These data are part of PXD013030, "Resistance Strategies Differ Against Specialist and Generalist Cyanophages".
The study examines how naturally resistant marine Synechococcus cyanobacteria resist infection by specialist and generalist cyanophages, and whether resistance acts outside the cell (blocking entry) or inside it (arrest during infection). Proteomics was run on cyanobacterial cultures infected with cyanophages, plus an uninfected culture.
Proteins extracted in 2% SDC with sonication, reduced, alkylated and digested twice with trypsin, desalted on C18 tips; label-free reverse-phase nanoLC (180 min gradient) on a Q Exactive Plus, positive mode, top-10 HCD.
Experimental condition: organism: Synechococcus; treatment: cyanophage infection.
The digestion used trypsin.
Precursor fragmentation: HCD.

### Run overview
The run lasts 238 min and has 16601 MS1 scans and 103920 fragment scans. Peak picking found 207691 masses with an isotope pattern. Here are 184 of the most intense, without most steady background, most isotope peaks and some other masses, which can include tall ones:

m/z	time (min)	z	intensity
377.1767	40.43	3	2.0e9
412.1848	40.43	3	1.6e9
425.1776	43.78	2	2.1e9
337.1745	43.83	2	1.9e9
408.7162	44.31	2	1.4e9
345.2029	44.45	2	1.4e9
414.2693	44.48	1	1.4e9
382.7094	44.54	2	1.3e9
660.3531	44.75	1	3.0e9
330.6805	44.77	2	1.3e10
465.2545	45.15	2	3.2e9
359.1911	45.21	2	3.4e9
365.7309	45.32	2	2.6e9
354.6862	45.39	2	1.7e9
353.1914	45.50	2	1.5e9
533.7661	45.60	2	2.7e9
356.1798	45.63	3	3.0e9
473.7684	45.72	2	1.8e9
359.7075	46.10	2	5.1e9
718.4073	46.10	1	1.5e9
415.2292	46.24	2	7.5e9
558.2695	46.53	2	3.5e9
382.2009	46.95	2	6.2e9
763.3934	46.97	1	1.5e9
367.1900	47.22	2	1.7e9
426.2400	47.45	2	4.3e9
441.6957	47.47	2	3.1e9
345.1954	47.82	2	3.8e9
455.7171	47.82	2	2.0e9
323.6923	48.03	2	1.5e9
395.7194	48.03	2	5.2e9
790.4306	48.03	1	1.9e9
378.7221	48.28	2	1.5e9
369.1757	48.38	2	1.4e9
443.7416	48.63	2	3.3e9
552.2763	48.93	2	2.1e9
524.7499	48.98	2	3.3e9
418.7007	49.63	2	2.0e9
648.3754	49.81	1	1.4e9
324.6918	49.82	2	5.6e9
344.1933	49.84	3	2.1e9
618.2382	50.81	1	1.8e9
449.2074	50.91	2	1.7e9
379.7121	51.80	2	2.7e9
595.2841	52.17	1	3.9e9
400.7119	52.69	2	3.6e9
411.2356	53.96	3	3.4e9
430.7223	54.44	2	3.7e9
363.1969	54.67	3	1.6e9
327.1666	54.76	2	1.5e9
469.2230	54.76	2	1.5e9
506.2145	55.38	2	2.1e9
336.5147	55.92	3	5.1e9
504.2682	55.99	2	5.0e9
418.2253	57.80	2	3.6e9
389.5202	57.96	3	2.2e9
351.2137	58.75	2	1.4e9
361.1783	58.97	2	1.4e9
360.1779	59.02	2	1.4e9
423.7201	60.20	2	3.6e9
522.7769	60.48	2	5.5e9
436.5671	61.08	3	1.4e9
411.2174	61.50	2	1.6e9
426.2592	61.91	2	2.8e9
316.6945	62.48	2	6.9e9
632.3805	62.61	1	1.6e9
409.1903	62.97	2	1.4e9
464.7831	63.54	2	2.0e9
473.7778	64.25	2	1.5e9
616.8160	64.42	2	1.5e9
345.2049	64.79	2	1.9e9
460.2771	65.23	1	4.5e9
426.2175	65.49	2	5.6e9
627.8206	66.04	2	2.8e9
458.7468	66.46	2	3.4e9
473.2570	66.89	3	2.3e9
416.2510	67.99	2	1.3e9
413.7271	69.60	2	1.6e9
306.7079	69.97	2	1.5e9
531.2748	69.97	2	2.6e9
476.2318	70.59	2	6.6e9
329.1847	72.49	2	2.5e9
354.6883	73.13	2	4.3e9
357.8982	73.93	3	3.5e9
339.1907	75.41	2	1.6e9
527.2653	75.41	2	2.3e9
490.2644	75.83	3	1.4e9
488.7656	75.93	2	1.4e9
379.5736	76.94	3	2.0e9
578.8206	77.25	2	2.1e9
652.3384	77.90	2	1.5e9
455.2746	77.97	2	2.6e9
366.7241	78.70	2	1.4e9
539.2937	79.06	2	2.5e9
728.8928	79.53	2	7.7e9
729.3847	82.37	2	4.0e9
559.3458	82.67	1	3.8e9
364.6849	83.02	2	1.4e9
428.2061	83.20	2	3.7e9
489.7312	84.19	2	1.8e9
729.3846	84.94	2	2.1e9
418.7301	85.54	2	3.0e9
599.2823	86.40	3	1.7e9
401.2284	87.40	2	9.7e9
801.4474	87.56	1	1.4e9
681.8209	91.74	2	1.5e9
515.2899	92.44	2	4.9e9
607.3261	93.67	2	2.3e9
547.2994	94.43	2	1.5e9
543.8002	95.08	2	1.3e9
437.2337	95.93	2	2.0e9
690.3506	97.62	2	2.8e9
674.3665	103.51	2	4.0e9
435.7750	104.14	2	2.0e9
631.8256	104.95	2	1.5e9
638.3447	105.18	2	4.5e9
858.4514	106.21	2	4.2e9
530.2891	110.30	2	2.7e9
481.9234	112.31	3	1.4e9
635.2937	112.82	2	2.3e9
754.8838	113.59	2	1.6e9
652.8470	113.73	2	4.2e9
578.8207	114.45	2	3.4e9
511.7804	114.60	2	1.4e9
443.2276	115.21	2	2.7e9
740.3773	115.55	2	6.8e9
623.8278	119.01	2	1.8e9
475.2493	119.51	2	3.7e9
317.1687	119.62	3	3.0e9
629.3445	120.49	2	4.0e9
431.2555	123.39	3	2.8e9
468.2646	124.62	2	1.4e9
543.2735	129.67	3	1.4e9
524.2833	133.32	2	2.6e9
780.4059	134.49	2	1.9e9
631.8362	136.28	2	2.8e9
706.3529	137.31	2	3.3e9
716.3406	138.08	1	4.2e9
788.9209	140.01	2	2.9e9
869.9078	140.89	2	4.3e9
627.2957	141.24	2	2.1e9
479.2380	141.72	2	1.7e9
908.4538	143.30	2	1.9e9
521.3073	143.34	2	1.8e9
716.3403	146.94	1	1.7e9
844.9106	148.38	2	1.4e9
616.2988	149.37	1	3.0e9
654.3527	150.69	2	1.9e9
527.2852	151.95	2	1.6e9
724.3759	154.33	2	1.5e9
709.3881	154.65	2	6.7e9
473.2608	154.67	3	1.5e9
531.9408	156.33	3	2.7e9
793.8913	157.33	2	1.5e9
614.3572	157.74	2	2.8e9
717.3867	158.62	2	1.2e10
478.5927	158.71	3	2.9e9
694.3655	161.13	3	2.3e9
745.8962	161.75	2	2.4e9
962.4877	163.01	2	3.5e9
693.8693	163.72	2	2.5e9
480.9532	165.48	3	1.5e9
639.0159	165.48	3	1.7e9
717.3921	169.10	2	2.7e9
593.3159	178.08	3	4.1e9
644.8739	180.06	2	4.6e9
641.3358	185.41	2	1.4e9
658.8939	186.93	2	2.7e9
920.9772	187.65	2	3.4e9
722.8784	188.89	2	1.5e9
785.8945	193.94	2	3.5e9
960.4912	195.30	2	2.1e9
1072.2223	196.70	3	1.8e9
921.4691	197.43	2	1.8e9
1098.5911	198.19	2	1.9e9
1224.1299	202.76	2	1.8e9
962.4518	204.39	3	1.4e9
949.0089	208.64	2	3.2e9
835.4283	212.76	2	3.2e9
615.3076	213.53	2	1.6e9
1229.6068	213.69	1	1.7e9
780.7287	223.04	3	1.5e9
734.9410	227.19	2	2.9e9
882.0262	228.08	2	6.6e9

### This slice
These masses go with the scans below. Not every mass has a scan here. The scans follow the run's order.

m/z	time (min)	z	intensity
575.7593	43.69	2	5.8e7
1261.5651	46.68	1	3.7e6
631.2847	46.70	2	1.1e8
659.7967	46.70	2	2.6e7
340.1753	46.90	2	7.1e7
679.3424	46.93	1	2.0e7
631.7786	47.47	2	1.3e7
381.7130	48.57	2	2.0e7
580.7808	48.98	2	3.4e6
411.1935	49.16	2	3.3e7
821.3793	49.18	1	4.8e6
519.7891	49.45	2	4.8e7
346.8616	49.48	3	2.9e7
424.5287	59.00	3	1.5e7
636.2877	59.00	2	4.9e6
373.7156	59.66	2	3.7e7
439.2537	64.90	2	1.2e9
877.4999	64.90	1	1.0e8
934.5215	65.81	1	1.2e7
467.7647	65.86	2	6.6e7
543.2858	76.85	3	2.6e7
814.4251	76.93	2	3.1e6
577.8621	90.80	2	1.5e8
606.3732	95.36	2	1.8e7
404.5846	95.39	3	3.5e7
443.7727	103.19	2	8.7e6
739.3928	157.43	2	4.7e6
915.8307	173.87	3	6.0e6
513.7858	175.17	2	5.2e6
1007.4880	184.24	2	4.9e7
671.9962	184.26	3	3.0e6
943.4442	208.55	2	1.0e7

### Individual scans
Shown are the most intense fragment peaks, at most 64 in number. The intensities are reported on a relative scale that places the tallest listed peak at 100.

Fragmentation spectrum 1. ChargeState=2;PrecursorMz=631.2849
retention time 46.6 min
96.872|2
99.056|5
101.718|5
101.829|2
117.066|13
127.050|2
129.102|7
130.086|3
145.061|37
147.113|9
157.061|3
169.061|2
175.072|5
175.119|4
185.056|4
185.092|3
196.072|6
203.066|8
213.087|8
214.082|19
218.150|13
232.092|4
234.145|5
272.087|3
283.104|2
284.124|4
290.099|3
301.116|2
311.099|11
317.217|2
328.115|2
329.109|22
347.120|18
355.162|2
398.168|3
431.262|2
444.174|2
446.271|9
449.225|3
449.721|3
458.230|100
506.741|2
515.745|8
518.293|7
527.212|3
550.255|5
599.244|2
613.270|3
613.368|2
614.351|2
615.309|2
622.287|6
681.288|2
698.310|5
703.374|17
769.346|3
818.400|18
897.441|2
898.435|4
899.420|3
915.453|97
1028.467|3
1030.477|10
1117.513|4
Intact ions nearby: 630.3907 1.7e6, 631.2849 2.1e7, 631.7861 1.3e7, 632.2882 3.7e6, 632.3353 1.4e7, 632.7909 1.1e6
Peak assignments: 147.113 (y(1)+ +K); 218.150 (y(2)+ +A); 317.217 (y(3)+ +V); 431.262 (y(4)+ +N); 518.293 (y(5)+ +S); 703.374 (y(7)+ +AN); 818.400 (y(8)+ +D); 915.453 (y(9)+ +P); 458.230 (y(9)++); 1030.477 (y(10)+ +D); 515.745 (y(10)++); 1117.513 (y(11)+ +S); 145.061 (b(2)+ +GS); 232.092 (b(3)+ +S); 347.120 (b(4)+ +D); 444.174 (b(5)+ +P); 129.102 (y(1)-H2O+); 130.086 (y(1)-NH3+); 615.309 (y(6)-NH3+); 897.441 (y(9)-H2O+); 898.435 (y(9)-NH3+); 449.225 (y(9)-H2O++); 449.721 (y(9)-NH3++); 506.741 (y(10)-H2O++); 550.255 (y(11)-H2O++); 127.050 (b(2)-H2O+); 214.082 (b(3)-H2O+); 329.109 (b(4)-H2O+); 117.066 (a(2)+); 622.287 (parent-H2O++); 157.061 (internal-SS-H2O); 175.072 (internal-SS); 185.056 (internal-SD-H2O); 185.092 (internal-DP-CO); 203.066 (internal-SD); 213.087 (internal-DP); 272.087 (internal-SSD-H2O); 284.124 (internal-PDA); 290.099 (internal-SSD); 301.116 (internal-DAN); 328.115 (internal-DPD); 398.168 (internal-PDAN); 599.244 (internal-PDANSN)
Leading candidate: GSSDPDANSNVAK
Confidence: firm

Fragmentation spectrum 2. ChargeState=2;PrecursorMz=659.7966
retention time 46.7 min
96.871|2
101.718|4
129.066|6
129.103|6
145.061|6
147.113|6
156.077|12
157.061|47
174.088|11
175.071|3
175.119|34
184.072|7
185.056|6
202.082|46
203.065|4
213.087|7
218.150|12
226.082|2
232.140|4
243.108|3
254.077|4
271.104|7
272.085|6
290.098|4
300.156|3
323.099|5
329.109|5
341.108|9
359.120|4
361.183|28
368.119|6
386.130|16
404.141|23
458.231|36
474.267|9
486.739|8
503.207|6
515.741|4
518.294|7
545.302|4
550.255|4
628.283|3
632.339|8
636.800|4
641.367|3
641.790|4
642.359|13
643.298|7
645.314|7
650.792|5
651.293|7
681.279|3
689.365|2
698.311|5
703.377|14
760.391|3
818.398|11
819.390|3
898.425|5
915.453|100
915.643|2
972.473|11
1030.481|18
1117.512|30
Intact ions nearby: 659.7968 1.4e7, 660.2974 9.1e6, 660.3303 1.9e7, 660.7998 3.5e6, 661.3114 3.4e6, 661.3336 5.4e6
Relative to scan 1, the neutral mass is about 57.02 Da heavier. Shared peaks include scan 1's y(5)+, y(7)+, y(8)+, y(9)+, y(9)++, y(10)+, y(10)++ and y(11)+. Moved by the same mass: that scan's b(2)+ to 202.082, b(4)+ to 404.141.
Peak assignments: 147.113 (y(1)+ +K); 218.150 (y(2)+ +A); 518.294 (y(5)+ +SNV); 632.339 (y(6)+ +N); 703.377 (y(7)+ +A); 818.398 (y(8)+ +D); 915.453 (y(9)+ +P); 458.231 (y(9)++); 1030.481 (y(10)+ +D); 515.741 (y(10)++); 1117.512 (y(11)+ +S); 202.082 (b(2)+ +(+57.02)-GS); 404.141 (b(4)+ +SD); 129.103 (y(1)-H2O+); 898.425 (y(9)-NH3+); 550.255 (y(11)-H2O++); 184.072 (b(2)-H2O+); 271.104 (b(3)-H2O+); 386.130 (b(4)-H2O+); 174.088 (a(2)+); 650.792 (parent-H2O++); 157.061 (internal-SS-H2O); 175.071 (internal-SS); 185.056 (internal-SD-H2O); 203.065 (internal-SD); 213.087 (internal-DP); 272.085 (internal-SSD-H2O); 290.098 (internal-SSD); 651.293 (parent-H2O++ isotope)
Leading candidate: (+57.02)-GSSDPDANSNVAK
Confidence: fair

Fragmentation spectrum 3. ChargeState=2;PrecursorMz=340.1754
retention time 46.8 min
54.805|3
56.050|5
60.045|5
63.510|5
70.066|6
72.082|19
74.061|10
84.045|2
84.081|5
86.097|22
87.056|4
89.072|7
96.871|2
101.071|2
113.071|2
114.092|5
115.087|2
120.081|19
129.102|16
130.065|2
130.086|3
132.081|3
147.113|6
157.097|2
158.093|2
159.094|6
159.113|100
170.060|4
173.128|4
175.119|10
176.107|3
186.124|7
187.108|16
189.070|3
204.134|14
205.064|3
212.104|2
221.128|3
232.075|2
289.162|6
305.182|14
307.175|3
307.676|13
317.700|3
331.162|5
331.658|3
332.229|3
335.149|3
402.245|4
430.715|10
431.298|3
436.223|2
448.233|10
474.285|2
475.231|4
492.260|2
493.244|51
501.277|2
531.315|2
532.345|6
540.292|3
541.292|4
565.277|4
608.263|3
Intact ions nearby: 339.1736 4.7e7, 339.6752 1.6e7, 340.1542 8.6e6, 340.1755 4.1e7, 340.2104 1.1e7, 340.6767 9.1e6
Peak assignments: 147.113 (y(1)+ +K); 204.134 (y(2)+ +G); 305.182 (y(3)+ +T); 436.223 (y(4)+ +M); 493.244 (y(5)+ +G); 187.108 (b(2)+ +SV); 129.102 (y(1)-H2O+); 130.086 (y(1)-NH3+); 186.124 (y(2)-H2O+); 475.231 (y(5)-H2O+); 60.045 (a(1)+); 159.113 (a(2)+); 157.097 (internal-VG); 189.070 (internal-GM); 72.082 (imm. V); 74.061 (imm. T); 84.081 (imm. K-NH3)
Leading candidate: SVGMTGK
Confidence: firm

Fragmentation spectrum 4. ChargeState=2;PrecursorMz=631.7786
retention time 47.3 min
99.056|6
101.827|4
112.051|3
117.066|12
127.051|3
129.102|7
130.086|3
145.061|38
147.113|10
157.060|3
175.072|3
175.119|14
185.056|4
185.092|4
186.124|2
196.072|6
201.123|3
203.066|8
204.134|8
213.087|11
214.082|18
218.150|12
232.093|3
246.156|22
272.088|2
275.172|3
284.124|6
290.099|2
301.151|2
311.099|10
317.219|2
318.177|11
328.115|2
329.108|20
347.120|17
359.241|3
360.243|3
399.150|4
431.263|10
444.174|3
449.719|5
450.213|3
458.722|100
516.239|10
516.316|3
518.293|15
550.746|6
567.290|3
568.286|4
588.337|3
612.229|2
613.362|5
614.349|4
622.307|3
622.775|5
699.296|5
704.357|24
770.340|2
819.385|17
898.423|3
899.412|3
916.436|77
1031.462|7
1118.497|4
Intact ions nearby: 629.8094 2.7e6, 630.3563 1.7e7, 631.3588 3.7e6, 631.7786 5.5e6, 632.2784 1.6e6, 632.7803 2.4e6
Against scan 1, this peptide measures about 0.99 Da heavier. The peaks in common include scan 1's b(3)+, b(4)+, b(5)+, y(1)+, y(2)+, y(3)+, y(4)+ and y(5)+. Moved by the same mass, divided by the ion's charge: scan 1's y(7)+ to 704.357, y(8)+ to 819.385, y(9)+ to 916.436, y(9)++ to 458.722, y(10)+ to 1031.462.
Peak assignments: 147.113 (y(1)+ +K); 218.150 (y(2)+ +A); 317.219 (y(3)+ +V); 431.263 (y(4)+ +N); 518.293 (y(5)+ +S); 704.357 (y(7)+ +AN(+0.98)); 819.385 (y(8)+ +D); 916.436 (y(9)+ +P); 458.722 (y(9)++); 1031.462 (y(10)+ +D); 516.239 (y(10)++); 1118.497 (y(11)+ +S); 145.061 (b(2)+ +GS); 232.093 (b(3)+ +S); 347.120 (b(4)+ +D); 444.174 (b(5)+ +P); 129.102 (y(1)-H2O+); 130.086 (y(1)-NH3+); 201.123 (y(2)-NH3+); 898.423 (y(9)-H2O+); 899.412 (y(9)-NH3+); 449.719 (y(9)-H2O++); 450.213 (y(9)-NH3++); 550.746 (y(11)-H2O++); 127.051 (b(2)-H2O+); 214.082 (b(3)-H2O+); 329.108 (b(4)-H2O+); 612.229 (b(7)-H2O+); 117.066 (a(2)+); 622.775 (parent-H2O++); 157.060 (internal-SS-H2O); 175.072 (internal-SS); 185.056 (internal-SD-H2O); 185.092 (internal-DP-CO); 203.066 (internal-SD); 213.087 (internal-DP); 272.088 (internal-SSD-H2O); 284.124 (internal-PDA); 290.099 (internal-SSD); 301.151 (internal-SNV); 328.115 (internal-DPD); 399.150 (internal-DPDA)
Leading candidate: GSSDPDAN(+0.98)SNVAK
Confidence: firm

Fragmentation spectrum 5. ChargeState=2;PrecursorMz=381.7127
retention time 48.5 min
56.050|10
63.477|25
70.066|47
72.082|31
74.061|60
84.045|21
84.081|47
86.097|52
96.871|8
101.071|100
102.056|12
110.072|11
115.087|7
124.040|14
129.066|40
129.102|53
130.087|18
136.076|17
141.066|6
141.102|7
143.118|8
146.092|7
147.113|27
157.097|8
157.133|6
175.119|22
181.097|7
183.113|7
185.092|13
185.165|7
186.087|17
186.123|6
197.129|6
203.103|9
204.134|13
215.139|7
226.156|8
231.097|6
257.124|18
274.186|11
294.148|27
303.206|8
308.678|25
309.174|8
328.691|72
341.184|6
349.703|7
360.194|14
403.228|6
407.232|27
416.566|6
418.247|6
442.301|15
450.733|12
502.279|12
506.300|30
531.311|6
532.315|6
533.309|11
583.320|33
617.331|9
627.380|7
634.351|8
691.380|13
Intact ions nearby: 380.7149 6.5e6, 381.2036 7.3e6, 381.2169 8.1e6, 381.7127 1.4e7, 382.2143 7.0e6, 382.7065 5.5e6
Peak assignments: 147.113 (y(1)+ +K); 294.148 (y(2)+ +M(+15.99)); 407.232 (y(3)+ +L); 506.300 (y(4)+ +V); 691.380 (y(6)+ +GQ); 129.066 (b(2)+ +AG); 257.124 (b(3)+ +Q); 129.102 (y(1)-H2O+); 130.087 (y(1)-NH3+); 442.301 (y(4)-CH4SO+); 617.331 (y(5)-NH3+); 627.380 (y(6)-CH4SO+); 101.071 (a(2)+); 360.194 (internal-VLM(+15.99)); 72.082 (imm. V); 84.045 (imm. Q-NH3); 84.081 (imm. K-NH3); 86.097 (imm. L/I)
Leading candidate: AGQVLM(+15.99)K
Confidence: firm

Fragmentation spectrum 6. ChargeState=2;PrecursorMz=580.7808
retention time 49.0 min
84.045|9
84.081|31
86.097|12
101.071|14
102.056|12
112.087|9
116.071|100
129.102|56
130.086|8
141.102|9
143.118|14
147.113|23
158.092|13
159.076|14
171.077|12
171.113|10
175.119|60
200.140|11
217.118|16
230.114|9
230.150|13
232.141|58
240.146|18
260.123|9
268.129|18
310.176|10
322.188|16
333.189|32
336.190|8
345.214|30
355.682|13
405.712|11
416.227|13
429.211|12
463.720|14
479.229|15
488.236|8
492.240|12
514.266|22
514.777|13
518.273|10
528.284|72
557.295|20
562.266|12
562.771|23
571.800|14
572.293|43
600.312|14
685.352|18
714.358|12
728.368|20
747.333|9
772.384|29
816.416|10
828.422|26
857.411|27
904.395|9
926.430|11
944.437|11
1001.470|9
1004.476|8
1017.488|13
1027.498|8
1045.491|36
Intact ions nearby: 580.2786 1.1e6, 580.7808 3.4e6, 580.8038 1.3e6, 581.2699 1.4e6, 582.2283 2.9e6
Peak assignments: 116.071 (y(1)+ +P); 217.118 (y(2)+ +T); 416.227 (b(4)+); 600.312 (b(6)+ +PS); 728.368 (b(7)+ +Q); 857.411 (b(8)+ +E); 429.211 (b(8)++); 944.437 (b(9)+ +S); 1045.491 (b(10)+ +T); 240.146 (b(2)-H2O+); 355.682 (b(7)-H2O++); 926.430 (b(9)-H2O+); 463.720 (b(9)-H2O++); 84.045 (imm. E-H2O); 101.071 (imm. Q); 102.056 (imm. E); 112.087 (imm. R-NH3)
Leading candidate: RTASPSQESTP
Confidence: firm
Probable co-eluting peptide: TGTQSGAPDPTK (2+, m/z 580.28): 147.113 (y(1)+); 159.076 (b(2)+); 260.123 (b(3)+); 345.214 (y(3)+); 557.295 (y(5)+); 685.352 (y(7)+); 772.384 (y(8)+)

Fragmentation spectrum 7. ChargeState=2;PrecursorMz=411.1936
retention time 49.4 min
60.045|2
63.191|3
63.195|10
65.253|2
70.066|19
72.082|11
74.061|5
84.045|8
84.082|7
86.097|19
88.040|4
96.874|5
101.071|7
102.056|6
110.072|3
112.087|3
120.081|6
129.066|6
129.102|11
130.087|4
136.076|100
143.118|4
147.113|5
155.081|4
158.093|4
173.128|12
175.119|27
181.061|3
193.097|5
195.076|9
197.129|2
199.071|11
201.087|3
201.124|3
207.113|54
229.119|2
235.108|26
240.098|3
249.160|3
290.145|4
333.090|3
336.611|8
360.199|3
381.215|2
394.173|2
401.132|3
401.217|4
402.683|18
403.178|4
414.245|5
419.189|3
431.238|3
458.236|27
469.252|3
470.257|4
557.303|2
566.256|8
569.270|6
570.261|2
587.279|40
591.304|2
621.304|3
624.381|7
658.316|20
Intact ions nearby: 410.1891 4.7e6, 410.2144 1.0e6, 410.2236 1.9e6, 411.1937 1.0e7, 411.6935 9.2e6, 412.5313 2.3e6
Peak assignments: 175.119 (y(1)+ +R); 401.217 (y(3)+ +PE); 458.236 (y(4)+ +G); 587.279 (y(5)+ +E); 658.316 (y(6)+ +A); 235.108 (b(2)+ +YA); 158.093 (y(1)-NH3+); 569.270 (y(5)-H2O+); 207.113 (a(2)+); 402.683 (parent-NH3++); 155.081 (internal-GP); 201.087 (internal-AE); 70.066 (imm. P); 84.045 (imm. E-H2O); 102.056 (imm. E); 112.087 (imm. R-NH3); 136.076 (imm. Y)
Leading candidate: YAEGPER
Confidence: firm

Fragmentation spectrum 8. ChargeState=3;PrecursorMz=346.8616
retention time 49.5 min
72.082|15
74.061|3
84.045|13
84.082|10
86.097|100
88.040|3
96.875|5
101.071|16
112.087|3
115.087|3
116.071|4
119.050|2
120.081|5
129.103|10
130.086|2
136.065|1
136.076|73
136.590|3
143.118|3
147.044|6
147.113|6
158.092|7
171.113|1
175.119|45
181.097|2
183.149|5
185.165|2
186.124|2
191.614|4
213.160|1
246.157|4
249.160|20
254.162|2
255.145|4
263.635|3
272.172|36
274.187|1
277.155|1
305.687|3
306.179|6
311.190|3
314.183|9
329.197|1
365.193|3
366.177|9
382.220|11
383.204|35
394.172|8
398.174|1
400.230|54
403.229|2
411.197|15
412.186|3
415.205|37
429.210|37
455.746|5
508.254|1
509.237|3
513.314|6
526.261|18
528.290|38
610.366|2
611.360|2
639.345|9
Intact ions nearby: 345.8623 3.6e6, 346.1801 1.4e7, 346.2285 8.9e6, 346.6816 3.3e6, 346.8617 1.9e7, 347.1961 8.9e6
Peak assignments: 175.119 (y(1)+ +R); 272.172 (y(2)+ +P); 136.590 (y(2)++); 400.230 (y(3)+ +Q); 513.314 (y(4)+ +I); 610.366 (y(5)+ +P); 305.687 (y(5)++); 455.746 (y(8)++ +GQD); 186.124 (b(2)+ +KG); 314.183 (b(3)+ +Q); 429.210 (b(4)+ +D); 526.261 (b(5)+ +P); 263.635 (b(5)++); 639.345 (b(6)+ +I); 158.092 (y(1)-NH3+); 254.162 (y(2)-H2O+); 255.145 (y(2)-NH3+); 382.220 (y(3)-H2O+); 383.204 (y(3)-NH3+); 411.197 (b(4)-H2O+); 412.186 (b(4)-NH3+); 508.254 (b(5)-H2O+); 509.237 (b(5)-NH3+); 84.045 (imm. Q-NH3); 84.082 (imm. K-NH3); 86.097 (imm. L/I); 88.040 (imm. D); 101.071 (imm. Q); 112.087 (imm. R-NH3)
Leading candidate: KGQDPIQPR
Confidence: firm

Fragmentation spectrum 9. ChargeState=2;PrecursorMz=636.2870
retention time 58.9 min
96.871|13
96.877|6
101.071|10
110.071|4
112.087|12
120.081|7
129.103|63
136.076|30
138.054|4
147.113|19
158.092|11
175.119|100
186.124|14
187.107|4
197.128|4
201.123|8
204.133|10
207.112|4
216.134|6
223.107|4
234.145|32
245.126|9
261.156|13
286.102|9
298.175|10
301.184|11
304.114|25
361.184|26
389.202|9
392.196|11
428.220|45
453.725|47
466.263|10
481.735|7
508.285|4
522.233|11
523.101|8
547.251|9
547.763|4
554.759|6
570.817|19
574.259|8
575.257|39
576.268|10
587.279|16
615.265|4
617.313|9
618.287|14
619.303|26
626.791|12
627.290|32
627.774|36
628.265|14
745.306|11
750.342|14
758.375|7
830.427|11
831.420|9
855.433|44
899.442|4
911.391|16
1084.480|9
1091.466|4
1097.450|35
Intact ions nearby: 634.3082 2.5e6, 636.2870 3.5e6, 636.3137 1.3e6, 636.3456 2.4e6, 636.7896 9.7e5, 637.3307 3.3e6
Peak assignments: 175.119 (y(1)+ +R); 361.184 (y(3)+ +AD); 587.279 (y(5)+ +PE); 750.342 (y(6)+ +Y); 453.725 (y(7)++ +R); 554.759 (y(9)++ +SD); 522.233 (b(4)+); 911.391 (b(7)+ +YPE); 1097.450 (b(9)+ +AD); 158.092 (y(1)-NH3+); 223.107 (a(2)+); 627.774 (parent-NH3++); 112.087 (imm. R-NH3); 136.076 (imm. Y)
Leading candidate: YSDRYPEADR
Confidence: firm

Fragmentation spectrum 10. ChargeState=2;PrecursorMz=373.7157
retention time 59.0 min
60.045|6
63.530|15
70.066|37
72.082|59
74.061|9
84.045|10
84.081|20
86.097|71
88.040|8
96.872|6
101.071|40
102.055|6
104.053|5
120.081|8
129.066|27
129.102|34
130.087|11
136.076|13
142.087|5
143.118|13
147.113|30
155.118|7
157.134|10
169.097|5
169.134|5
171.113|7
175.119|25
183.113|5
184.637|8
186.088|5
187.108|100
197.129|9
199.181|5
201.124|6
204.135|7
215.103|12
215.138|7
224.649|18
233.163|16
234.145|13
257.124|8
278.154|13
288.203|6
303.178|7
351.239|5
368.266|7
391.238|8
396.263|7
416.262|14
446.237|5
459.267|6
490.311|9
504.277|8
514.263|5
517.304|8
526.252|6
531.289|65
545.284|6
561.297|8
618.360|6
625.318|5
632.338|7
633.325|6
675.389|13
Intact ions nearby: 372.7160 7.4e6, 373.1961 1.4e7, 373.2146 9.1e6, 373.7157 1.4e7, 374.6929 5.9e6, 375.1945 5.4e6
Against scan 5, the neutral mass is about 15.99 Da lighter. Shared peaks include that scan's b(2)+, b(3)+ and y(1)+. Moved by the same mass: scan 5's y(2)+ to 278.154, y(3)+ to 391.238, y(4)+ to 490.311, y(6)+ to 675.389.
Peak assignments: 147.113 (y(1)+ +K); 278.154 (y(2)+ +M); 391.238 (y(3)+ +L); 490.311 (y(4)+ +V); 618.360 (y(5)+ +Q); 675.389 (y(6)+ +G); 129.066 (b(2)+ +AG); 257.124 (b(3)+ +Q); 129.102 (y(1)-H2O+); 130.087 (y(1)-NH3+); 101.071 (a(2)+); 72.082 (imm. V); 84.045 (imm. Q-NH3); 84.081 (imm. K-NH3); 86.097 (imm. L/I); 104.053 (imm. M)
Leading candidate: AGQVLMK
Confidence: firm

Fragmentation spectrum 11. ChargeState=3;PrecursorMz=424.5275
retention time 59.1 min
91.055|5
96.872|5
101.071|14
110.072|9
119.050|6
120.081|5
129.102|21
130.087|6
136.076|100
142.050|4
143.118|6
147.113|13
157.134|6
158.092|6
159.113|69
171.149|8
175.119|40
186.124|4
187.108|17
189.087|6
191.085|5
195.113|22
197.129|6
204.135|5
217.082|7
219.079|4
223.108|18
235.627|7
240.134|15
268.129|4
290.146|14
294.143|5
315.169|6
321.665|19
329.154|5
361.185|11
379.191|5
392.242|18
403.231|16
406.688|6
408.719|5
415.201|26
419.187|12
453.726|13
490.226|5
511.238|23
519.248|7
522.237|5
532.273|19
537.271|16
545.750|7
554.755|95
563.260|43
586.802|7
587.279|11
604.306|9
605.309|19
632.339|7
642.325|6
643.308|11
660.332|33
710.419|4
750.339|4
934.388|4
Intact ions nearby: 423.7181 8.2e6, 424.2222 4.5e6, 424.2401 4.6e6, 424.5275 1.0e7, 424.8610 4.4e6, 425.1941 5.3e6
The same neutral mass as scan 9, at another charge and at about the same time. Shared peaks include that scan's y(1)+, y(3)+, y(5)+, y(6)+, y(7)++ and y(9)++.
Peak assignments: 175.119 (y(1)+ +R); 290.146 (y(2)+ +D); 361.185 (y(3)+ +A); 490.226 (y(4)+ +E); 587.279 (y(5)+ +P); 294.143 (y(5)++); 750.339 (y(6)+ +Y); 453.726 (y(7)++ +R); 511.238 (y(8)++ +D); 554.755 (y(9)++ +S); 158.092 (y(1)-NH3+); 545.750 (y(9)-H2O++); 223.108 (a(2)+); 136.076 (imm. Y)
Leading candidate: YSDRYPEADR
Confidence: firm

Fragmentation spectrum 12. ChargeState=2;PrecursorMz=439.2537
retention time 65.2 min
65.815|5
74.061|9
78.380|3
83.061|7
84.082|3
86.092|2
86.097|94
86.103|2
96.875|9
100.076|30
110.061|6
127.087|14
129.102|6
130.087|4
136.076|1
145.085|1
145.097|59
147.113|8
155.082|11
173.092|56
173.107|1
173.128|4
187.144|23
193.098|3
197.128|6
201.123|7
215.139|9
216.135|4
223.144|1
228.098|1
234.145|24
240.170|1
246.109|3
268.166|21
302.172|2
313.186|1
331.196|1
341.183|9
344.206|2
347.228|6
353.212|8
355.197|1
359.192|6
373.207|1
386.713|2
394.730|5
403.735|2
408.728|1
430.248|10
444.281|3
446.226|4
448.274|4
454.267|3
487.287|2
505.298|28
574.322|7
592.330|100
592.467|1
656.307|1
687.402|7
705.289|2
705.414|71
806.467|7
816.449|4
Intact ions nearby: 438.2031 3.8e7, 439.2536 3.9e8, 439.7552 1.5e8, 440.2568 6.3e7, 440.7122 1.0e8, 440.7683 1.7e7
Peak assignments: 147.113 (y(1)+ +K); 234.145 (y(2)+ +S); 347.228 (y(3)+ +I); 448.274 (y(4)+ +T); 505.298 (y(5)+ +G); 592.330 (y(6)+ +S); 705.414 (y(7)+ +L); 353.212 (y(7)++); 806.467 (y(8)+ +T); 403.735 (y(8)++); 173.092 (b(2)+ +AT); 373.207 (b(4)+ +LS); 129.102 (y(1)-H2O+); 130.087 (y(1)-NH3+); 216.135 (y(2)-H2O+); 487.287 (y(5)-H2O+); 574.322 (y(6)-H2O+); 687.402 (y(7)-H2O+); 344.206 (y(7)-H2O++); 394.730 (y(8)-H2O++); 155.082 (b(2)-H2O+); 268.166 (b(3)-H2O+); 355.197 (b(4)-H2O+); 145.097 (a(2)+); 430.248 (parent-H2O++); 173.128 (internal-LS-CO); 187.144 (internal-TL-CO); 197.128 (internal-TL-H2O); 201.123 (internal-LS); 215.139 (internal-TL); 228.098 (internal-SGT-H2O); 246.109 (internal-SGT); 302.172 (internal-TLS); 359.192 (internal-TLSG); 74.061 (imm. T); 84.082 (imm. K-NH3); 86.097 (imm. L/I)
Leading candidate: ATLSGTISK
Confidence: firm

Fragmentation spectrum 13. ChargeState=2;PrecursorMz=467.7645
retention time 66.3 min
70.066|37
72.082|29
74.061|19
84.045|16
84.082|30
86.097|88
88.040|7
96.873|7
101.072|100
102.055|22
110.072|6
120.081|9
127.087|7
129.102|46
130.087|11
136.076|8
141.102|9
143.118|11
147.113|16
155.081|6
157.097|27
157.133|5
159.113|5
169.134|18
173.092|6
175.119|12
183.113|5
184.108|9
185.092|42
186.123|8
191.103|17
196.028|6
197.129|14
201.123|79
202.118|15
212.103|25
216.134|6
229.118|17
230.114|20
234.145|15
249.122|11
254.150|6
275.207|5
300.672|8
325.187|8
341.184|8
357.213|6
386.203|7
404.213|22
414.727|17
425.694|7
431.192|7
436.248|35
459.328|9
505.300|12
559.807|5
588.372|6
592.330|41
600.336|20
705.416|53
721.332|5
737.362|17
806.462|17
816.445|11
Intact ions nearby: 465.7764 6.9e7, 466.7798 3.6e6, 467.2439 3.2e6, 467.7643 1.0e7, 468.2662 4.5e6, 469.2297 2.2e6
Relative to scan 12, the neutral mass is about 57.02 Da heavier. Recurring here: that scan's y(1)+, y(2)+, y(5)+, y(6)+, y(7)+ and y(8)+. Shifted by that mass: that scan's b(2)+ to 230.114.
Peak assignments: 147.113 (y(1)+ +K); 234.145 (y(2)+ +S); 505.300 (y(5)+ +GTI); 592.330 (y(6)+ +S); 705.416 (y(7)+ +L); 806.462 (y(8)+ +T); 230.114 (b(2)+ +(+57.02)-AT); 129.102 (y(1)-H2O+); 130.087 (y(1)-NH3+); 216.134 (y(2)-H2O+); 212.103 (b(2)-H2O+); 325.187 (b(3)-H2O+); 101.072 (a(1)+); 202.118 (a(2)+); 74.061 (imm. T); 84.082 (imm. K-NH3); 86.097 (imm. L/I)
Leading candidate: (+57.02)-ATLSGTISK
Confidence: good

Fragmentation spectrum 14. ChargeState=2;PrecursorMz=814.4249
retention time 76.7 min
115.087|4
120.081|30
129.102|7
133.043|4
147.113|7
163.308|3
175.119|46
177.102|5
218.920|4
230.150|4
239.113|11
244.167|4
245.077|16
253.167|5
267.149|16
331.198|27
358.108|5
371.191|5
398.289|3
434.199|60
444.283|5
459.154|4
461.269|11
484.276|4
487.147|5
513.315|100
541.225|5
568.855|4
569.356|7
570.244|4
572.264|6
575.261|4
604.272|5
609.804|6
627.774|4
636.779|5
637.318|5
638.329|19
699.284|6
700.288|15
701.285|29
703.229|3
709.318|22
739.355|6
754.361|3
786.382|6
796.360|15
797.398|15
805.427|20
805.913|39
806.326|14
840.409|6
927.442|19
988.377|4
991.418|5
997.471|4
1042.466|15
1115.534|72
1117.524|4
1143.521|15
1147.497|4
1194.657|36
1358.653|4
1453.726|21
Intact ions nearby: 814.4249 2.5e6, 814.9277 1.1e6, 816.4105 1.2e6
Peak assignments: 175.119 (y(1)+ +R); 434.199 (y(4)+ +SGD); 1115.534 (y(10)+); 1358.653 (y(12)+ +KD); 398.289 (b(3)+ +LRK); 513.315 (b(4)+ +D); 1194.657 (b(10)+); 1453.726 (b(13)+ +SGD); 253.167 (b(2)-NH3+); 805.427 (parent-H2O++); 805.913 (parent-NH3++); 371.191 (internal-LEQ)
Leading candidate: LRKDPLEQVDSGDR
Confidence: good

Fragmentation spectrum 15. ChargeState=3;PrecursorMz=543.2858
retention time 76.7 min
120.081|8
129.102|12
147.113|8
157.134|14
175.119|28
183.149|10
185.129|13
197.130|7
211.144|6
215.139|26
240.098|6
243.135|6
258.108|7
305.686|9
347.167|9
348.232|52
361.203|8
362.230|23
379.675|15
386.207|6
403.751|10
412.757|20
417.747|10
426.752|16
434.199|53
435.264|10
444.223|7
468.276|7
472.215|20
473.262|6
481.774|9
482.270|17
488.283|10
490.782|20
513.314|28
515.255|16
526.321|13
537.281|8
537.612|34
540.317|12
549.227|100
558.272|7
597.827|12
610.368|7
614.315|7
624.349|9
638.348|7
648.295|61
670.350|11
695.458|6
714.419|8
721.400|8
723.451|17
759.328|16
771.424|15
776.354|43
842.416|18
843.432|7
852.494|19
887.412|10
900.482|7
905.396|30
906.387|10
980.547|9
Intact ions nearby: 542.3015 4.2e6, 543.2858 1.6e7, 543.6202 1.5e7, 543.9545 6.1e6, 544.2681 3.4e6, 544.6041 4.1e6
The same neutral mass as scan 14, at another charge and at about the same time. Shared peaks include that scan's b(4)+, y(1)+ and y(4)+.
Peak assignments: 175.119 (y(1)+ +R); 347.167 (y(3)+ +GD); 434.199 (y(4)+ +S); 549.227 (y(5)+ +D); 648.295 (y(6)+ +V); 776.354 (y(7)+ +Q); 905.396 (y(8)+ +E); 558.272 (y(10)++ +PL); 513.314 (b(4)+); 610.368 (b(5)+ +P); 305.686 (b(5)++); 723.451 (b(6)+ +L); 362.230 (b(6)++); 852.494 (b(7)+ +E); 426.752 (b(7)++); 980.547 (b(8)+ +Q); 490.782 (b(8)++); 540.317 (b(9)++ +V); 597.827 (b(10)++ +D); 759.328 (y(7)-NH3+); 379.675 (y(7)-H2O++); 417.747 (b(7)-H2O++); 481.774 (b(8)-H2O++); 482.270 (b(8)-NH3++); 695.458 (a(6)+); 537.281 (parent-H2O+++); 537.612 (parent-NH3+++); 183.149 (internal-PL-CO); 211.144 (internal-PL); 215.139 (internal-LE-CO); 240.098 (internal-EQ-H2O); 243.135 (internal-LE); 258.108 (internal-EQ)
Leading candidate: LRKDPLEQVDSGDR
Confidence: firm

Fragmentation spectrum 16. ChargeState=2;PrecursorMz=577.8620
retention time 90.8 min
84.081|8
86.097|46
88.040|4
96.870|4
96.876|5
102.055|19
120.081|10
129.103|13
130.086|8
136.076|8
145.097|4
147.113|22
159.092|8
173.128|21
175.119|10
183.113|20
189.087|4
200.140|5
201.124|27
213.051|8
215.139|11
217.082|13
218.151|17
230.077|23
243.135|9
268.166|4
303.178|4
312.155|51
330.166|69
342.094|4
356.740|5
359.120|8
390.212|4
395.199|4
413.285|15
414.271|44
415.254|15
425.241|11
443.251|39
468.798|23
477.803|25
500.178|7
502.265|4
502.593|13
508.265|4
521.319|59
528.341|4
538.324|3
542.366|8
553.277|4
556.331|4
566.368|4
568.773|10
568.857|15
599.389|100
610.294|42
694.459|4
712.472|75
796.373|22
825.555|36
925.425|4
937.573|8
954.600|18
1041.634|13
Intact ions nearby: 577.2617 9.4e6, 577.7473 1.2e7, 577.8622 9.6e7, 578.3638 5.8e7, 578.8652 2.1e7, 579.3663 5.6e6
Peak assignments: 147.113 (y(1)+ +K); 218.151 (y(2)+ +A); 414.271 (y(4)+ +PV); 542.366 (y(5)+ +K); 599.389 (y(6)+ +G); 712.472 (y(7)+ +L); 356.740 (y(7)++); 825.555 (y(8)+ +L); 413.285 (y(8)++); 954.600 (y(9)+ +E); 477.803 (y(9)++); 1041.634 (y(10)+ +S); 521.319 (y(10)++); 201.124 (b(2)+ +LS); 330.166 (b(3)+ +E); 443.251 (b(4)+ +L); 556.331 (b(5)+ +L); 937.573 (b(9)+); 129.103 (y(1)-H2O+); 130.086 (y(1)-NH3+); 200.140 (y(2)-H2O+); 468.798 (y(9)-H2O++); 183.113 (b(2)-H2O+); 312.155 (b(3)-H2O+); 425.241 (b(4)-H2O+); 538.324 (b(5)-H2O+); 173.128 (a(2)+); 415.254 (a(4)+); 528.341 (a(5)+); 568.857 (parent-H2O++); 189.087 (internal-SE-CO); 215.139 (internal-EL-CO); 217.082 (internal-SE); 243.135 (internal-EL); 268.166 (internal-PVA); 84.081 (imm. K-NH3); 86.097 (imm. L/I); 102.055 (imm. E)
Leading candidate: LSELLGKPVAK
Confidence: firm

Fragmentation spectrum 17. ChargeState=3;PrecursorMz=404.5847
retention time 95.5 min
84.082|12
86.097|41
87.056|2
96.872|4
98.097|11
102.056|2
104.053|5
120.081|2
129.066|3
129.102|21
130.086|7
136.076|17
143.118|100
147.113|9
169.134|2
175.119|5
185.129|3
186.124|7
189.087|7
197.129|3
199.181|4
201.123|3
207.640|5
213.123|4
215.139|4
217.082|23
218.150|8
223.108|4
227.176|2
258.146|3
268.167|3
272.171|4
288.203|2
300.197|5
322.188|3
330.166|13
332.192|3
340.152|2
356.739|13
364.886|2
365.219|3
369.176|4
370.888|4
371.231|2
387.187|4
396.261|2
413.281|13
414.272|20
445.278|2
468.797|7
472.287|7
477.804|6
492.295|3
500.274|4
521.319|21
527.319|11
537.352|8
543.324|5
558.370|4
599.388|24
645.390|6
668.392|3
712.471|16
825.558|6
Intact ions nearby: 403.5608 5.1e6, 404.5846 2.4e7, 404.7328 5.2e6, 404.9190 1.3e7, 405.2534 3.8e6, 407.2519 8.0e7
Compared with scan 16, this peptide measures about 57.02 Da heavier. The peaks in common include scan 16's y(4)+, y(6)+, y(7)+, y(7)++, y(8)+, y(8)++, y(9)++ and y(10)++. Shifted by that mass: scan 16's b(2)+ to 258.146, b(3)+ to 387.187, b(4)+ to 500.274.
Peak assignments: 147.113 (y(1)+ +K); 218.150 (y(2)+ +A); 414.272 (y(4)+ +PV); 207.640 (y(4)++); 599.388 (y(6)+ +GK); 300.197 (y(6)++); 712.471 (y(7)+ +L); 356.739 (y(7)++); 825.558 (y(8)+ +L); 413.281 (y(8)++); 477.804 (y(9)++ +E); 521.319 (y(10)++ +S); 258.146 (b(2)+ +(+57.02)-LS); 387.187 (b(3)+ +E); 500.274 (b(4)+ +L); 129.102 (y(1)-H2O+); 130.086 (y(1)-NH3+); 201.123 (y(2)-NH3+); 396.261 (y(4)-H2O+); 468.797 (y(9)-H2O++); 369.176 (b(3)-H2O+); 143.118 (a(1)+); 169.134 (internal-PV-CO); 186.124 (internal-GK); 189.087 (internal-SE-CO); 197.129 (internal-PV); 199.181 (internal-LL-CO); 217.082 (internal-SE); 227.176 (internal-LL); 268.167 (internal-PVA); 330.166 (internal-SEL); 84.082 (imm. K-NH3); 86.097 (imm. L/I); 102.056 (imm. E)
Leading candidate: (+57.02)-LSELLGKPVAK
Confidence: good

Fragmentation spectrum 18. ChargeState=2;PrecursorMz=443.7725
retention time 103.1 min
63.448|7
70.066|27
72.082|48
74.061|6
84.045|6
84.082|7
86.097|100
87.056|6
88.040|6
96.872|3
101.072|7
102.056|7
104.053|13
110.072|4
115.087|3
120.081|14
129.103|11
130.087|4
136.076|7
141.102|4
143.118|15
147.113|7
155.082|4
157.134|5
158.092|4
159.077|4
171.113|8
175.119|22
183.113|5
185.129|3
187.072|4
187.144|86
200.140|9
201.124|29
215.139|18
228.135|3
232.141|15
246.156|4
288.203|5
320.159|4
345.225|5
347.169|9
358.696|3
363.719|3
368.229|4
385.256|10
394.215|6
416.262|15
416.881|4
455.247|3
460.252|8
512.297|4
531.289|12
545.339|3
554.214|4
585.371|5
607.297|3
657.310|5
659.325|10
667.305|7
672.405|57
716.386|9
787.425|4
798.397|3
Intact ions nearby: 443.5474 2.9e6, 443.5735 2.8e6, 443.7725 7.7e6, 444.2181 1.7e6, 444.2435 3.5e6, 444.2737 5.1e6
Peak assignments: 175.119 (y(1)+ +R); 288.203 (y(2)+ +L); 385.256 (y(3)+ +P); 585.371 (y(5)+ +SI); 672.405 (y(6)+ +S); 215.139 (b(2)+ +TI); 158.092 (y(1)-NH3+); 368.229 (y(3)-NH3+); 74.061 (a(1)+); 187.144 (a(2)+); 183.113 (internal-IS-H2O); 201.124 (internal-IS); 70.066 (imm. P); 86.097 (imm. L/I)
Leading candidate: TISSIPLR
Confidence: good

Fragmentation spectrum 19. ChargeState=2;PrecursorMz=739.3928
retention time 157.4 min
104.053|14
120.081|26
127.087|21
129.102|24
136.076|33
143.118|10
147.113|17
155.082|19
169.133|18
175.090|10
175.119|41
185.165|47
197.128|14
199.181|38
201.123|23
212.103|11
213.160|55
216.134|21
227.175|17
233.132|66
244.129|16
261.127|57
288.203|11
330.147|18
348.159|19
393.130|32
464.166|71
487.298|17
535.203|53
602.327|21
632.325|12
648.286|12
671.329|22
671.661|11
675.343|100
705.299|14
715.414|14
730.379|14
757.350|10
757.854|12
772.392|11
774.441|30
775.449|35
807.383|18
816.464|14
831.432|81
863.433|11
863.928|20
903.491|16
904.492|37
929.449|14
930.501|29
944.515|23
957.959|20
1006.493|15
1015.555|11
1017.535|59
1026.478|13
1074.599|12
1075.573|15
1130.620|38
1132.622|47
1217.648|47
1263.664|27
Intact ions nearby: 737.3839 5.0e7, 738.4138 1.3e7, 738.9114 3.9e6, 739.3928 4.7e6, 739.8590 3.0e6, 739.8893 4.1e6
Peak assignments: 175.119 (y(1)+ +R); 288.203 (y(2)+ +L); 487.298 (y(4)+ +AQ); 602.327 (y(5)+ +D); 715.414 (y(6)+ +L); 816.464 (y(7)+ +T); 930.501 (y(8)+ +N); 1017.535 (y(9)+ +S); 1130.620 (y(10)+ +L); 1217.648 (y(11)+ +S); 261.127 (b(2)+ +M(+15.99)L); 348.159 (b(3)+ +S); 197.128 (b(2)-CH4SO+); 330.147 (b(3)-H2O+); 233.132 (a(2)+); 730.379 (parent-H2O++); 104.053 (imm. M)
Leading candidate: M(+15.99)LSLSNTLDAQLR
Confidence: firm

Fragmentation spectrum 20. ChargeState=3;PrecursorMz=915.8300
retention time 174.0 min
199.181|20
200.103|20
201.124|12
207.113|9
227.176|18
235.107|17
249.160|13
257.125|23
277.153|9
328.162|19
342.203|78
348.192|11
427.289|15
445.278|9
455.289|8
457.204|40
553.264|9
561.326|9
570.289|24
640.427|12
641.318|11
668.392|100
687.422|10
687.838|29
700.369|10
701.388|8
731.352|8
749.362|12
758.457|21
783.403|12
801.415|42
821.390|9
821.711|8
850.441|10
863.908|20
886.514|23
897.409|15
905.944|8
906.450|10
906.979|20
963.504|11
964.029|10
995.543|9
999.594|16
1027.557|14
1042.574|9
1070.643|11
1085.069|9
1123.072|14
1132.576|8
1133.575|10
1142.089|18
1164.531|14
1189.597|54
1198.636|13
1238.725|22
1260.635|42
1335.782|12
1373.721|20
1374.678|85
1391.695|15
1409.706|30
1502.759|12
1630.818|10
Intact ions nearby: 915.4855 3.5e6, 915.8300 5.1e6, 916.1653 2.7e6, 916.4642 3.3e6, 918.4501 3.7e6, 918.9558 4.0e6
Peak assignments: 687.422 (y(6)+); 758.457 (y(7)+ +A); 886.514 (y(8)+ +Q); 999.594 (y(9)+ +L); 1070.643 (y(10)+ +A); 1238.725 (y(12)+ +PA); 1335.782 (y(13)+ +P); 668.392 (y(13)++); 1042.574 (y(21)++); 277.153 (b(2)+ +YL); 1409.706 (b(14)+); 1391.695 (b(14)-H2O+); 1085.069 (b(22)-NH3++); 249.160 (a(2)+); 328.162 (internal-QAQ)
Leading candidate: YLEGVVPHEIGAGSPPAALQAQTVLAR via the M+1 peak
Confidence: good

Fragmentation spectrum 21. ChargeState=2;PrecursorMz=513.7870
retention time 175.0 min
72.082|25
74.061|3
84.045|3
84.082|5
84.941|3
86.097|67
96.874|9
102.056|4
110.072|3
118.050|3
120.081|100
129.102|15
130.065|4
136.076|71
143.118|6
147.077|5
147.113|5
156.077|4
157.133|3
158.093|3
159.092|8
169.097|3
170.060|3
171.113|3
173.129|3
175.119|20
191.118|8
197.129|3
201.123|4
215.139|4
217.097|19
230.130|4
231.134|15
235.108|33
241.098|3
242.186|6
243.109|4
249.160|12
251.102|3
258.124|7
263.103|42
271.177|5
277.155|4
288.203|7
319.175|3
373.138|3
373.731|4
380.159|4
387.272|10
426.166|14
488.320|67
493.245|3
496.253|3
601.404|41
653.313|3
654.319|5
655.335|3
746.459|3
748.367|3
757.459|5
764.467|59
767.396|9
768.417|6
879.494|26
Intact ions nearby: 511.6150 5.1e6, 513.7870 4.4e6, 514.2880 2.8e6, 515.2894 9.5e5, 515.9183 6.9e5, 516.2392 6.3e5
Peak assignments: 175.119 (y(1)+ +R); 288.203 (y(2)+ +L); 387.272 (y(3)+ +V); 488.320 (y(4)+ +T); 601.404 (y(5)+ +L); 764.467 (y(6)+ +Y); 879.494 (y(7)+ +D); 263.103 (b(2)+ +FD); 426.166 (b(3)+ +Y); 158.093 (y(1)-NH3+); 271.177 (y(2)-NH3+); 746.459 (y(6)-H2O+); 373.731 (y(6)-H2O++); 235.108 (a(2)+); 173.129 (internal-TV-CO); 197.129 (internal-LT-H2O); 201.123 (internal-TV); 215.139 (internal-LT); 249.160 (internal-YL-CO); 277.155 (internal-YL); 72.082 (imm. V); 74.061 (imm. T); 86.097 (imm. L/I); 120.081 (imm. F); 136.076 (imm. Y)
Leading candidate: FDYLTVLR
Confidence: firm

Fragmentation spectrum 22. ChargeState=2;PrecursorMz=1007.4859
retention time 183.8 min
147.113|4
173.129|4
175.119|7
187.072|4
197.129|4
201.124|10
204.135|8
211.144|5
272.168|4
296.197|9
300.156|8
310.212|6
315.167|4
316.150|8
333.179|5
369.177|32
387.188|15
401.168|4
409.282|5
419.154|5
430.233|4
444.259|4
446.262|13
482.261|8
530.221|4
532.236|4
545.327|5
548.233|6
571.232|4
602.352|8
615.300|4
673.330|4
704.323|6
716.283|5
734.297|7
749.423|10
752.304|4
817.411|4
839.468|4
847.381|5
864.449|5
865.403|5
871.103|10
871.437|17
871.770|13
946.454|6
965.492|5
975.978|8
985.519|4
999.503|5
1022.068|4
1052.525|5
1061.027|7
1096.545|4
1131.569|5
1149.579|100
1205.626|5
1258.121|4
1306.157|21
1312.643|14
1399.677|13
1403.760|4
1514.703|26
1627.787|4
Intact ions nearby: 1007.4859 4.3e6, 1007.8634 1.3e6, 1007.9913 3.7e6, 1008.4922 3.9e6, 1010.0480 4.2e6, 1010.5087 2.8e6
Peak assignments: 147.113 (y(1)+ +K); 204.135 (y(2)+ +G); 333.179 (y(3)+ +E); 446.262 (y(4)+ +L); 545.327 (y(5)+ +V); 602.352 (y(6)+ +G); 749.423 (y(7)+ +F); 864.449 (y(8)+ +D); 965.492 (y(9)+ +T); 1052.525 (y(10)+ +S); 1149.579 (y(11)+ +P); 1312.643 (y(12)+ +Y); 1399.677 (y(13)+ +S); 1514.703 (y(14)+ +D); 1627.787 (y(15)+ +I); 187.072 (b(2)+ +AD); 300.156 (b(3)+ +I); 387.188 (b(4)+ +S); 615.300 (b(6)+ +ID); 865.403 (b(8)+ +SY); 315.167 (y(3)-H2O+); 316.150 (y(3)-NH3+); 1131.569 (y(11)-H2O+); 369.177 (b(4)-H2O+); 482.261 (b(5)-H2O+); 847.381 (b(8)-H2O+); 173.129 (internal-IS-CO); 201.124 (internal-IS); 401.168 (internal-PSTD); 548.233 (internal-PSTDF)
Leading candidate: ADISIDSYPSTDFGVLEGK
Confidence: firm

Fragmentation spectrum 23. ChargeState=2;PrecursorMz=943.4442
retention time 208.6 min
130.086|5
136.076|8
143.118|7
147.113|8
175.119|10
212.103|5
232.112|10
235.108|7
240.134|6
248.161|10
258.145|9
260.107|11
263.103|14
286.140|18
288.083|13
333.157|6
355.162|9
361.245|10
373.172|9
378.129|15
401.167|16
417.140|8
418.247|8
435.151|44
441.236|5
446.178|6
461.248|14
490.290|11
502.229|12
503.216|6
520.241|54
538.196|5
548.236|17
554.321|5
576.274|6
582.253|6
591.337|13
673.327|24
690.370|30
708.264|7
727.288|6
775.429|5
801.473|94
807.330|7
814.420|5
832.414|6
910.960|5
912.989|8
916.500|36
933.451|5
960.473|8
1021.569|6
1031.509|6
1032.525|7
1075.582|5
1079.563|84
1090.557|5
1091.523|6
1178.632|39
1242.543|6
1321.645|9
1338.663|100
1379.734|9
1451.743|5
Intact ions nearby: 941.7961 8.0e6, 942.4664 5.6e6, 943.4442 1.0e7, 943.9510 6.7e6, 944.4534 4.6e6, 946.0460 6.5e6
Peak assignments: 147.113 (y(1)+ +K); 248.161 (y(2)+ +T); 361.245 (y(3)+ +L); 490.290 (y(4)+ +E); 591.337 (y(5)+ +T); 801.473 (y(7)+ +PL); 916.500 (y(8)+ +D); 1079.563 (y(9)+ +Y); 1178.632 (y(10)+ +V); 1338.663 (y(11)+ +C(+57.02)); 1451.743 (y(12)+ +I); 263.103 (b(2)+ +FD); 378.129 (b(3)+ +D); 435.151 (b(4)+ +G); 548.236 (b(5)+ +I); 708.264 (b(6)+ +C(+57.02)); 807.330 (b(7)+ +V); 130.086 (y(1)-NH3+); 1321.645 (y(11)-NH3+); 417.140 (b(4)-H2O+); 235.108 (a(2)+); 520.241 (a(5)+); 232.112 (internal-C(+57.02)V-CO); 260.107 (internal-C(+57.02)V); 286.140 (internal-DGI); 288.083 (internal-DDG); 401.167 (internal-DDGI); 441.236 (internal-PLTE); 538.196 (internal-C(+57.02)VYD); 554.321 (internal-PLTEL); 136.076 (imm. Y)
Leading candidate: FDDGIC(+57.02)VYDPLTELTK
Confidence: good

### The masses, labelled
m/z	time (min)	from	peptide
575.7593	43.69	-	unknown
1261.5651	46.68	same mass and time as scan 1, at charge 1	GSSDPDANSNVAK
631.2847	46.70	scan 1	GSSDPDANSNVAK
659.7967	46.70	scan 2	(+57.02)-GSSDPDANSNVAK (uncertain)
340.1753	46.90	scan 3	SVGMTGK
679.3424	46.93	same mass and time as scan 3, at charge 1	SVGMTGK
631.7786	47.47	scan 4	GSSDPDAN(+0.98)SNVAK
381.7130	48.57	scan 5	AGQVLM(+15.99)K
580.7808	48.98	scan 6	RTASPSQESTP
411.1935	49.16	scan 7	YAEGPER
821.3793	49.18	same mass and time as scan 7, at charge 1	YAEGPER
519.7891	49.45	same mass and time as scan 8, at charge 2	KGQDPIQPR
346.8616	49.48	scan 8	KGQDPIQPR
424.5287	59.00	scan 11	YSDRYPEADR
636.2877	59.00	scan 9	YSDRYPEADR
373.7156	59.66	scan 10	AGQVLMK
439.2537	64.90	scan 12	ATLSGTISK
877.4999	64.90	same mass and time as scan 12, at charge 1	ATLSGTISK
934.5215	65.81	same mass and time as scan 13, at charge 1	(+57.02)-ATLSGTISK
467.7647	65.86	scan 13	(+57.02)-ATLSGTISK
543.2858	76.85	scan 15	LRKDPLEQVDSGDR
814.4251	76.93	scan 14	LRKDPLEQVDSGDR
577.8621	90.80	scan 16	LSELLGKPVAK
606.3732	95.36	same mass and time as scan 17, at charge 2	(+57.02)-LSELLGKPVAK
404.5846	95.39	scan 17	(+57.02)-LSELLGKPVAK
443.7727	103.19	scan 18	TISSIPLR
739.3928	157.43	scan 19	M(+15.99)LSLSNTLDAQLR
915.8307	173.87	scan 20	YLEGVVPHEIGAGSPPAALQAQTVLAR via the M+1 peak
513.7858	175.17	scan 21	FDYLTVLR
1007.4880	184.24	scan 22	ADISIDSYPSTDFGVLEGK
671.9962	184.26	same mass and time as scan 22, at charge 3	ADISIDSYPSTDFGVLEGK
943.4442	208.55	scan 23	FDDGIC(+57.02)VYDPLTELTK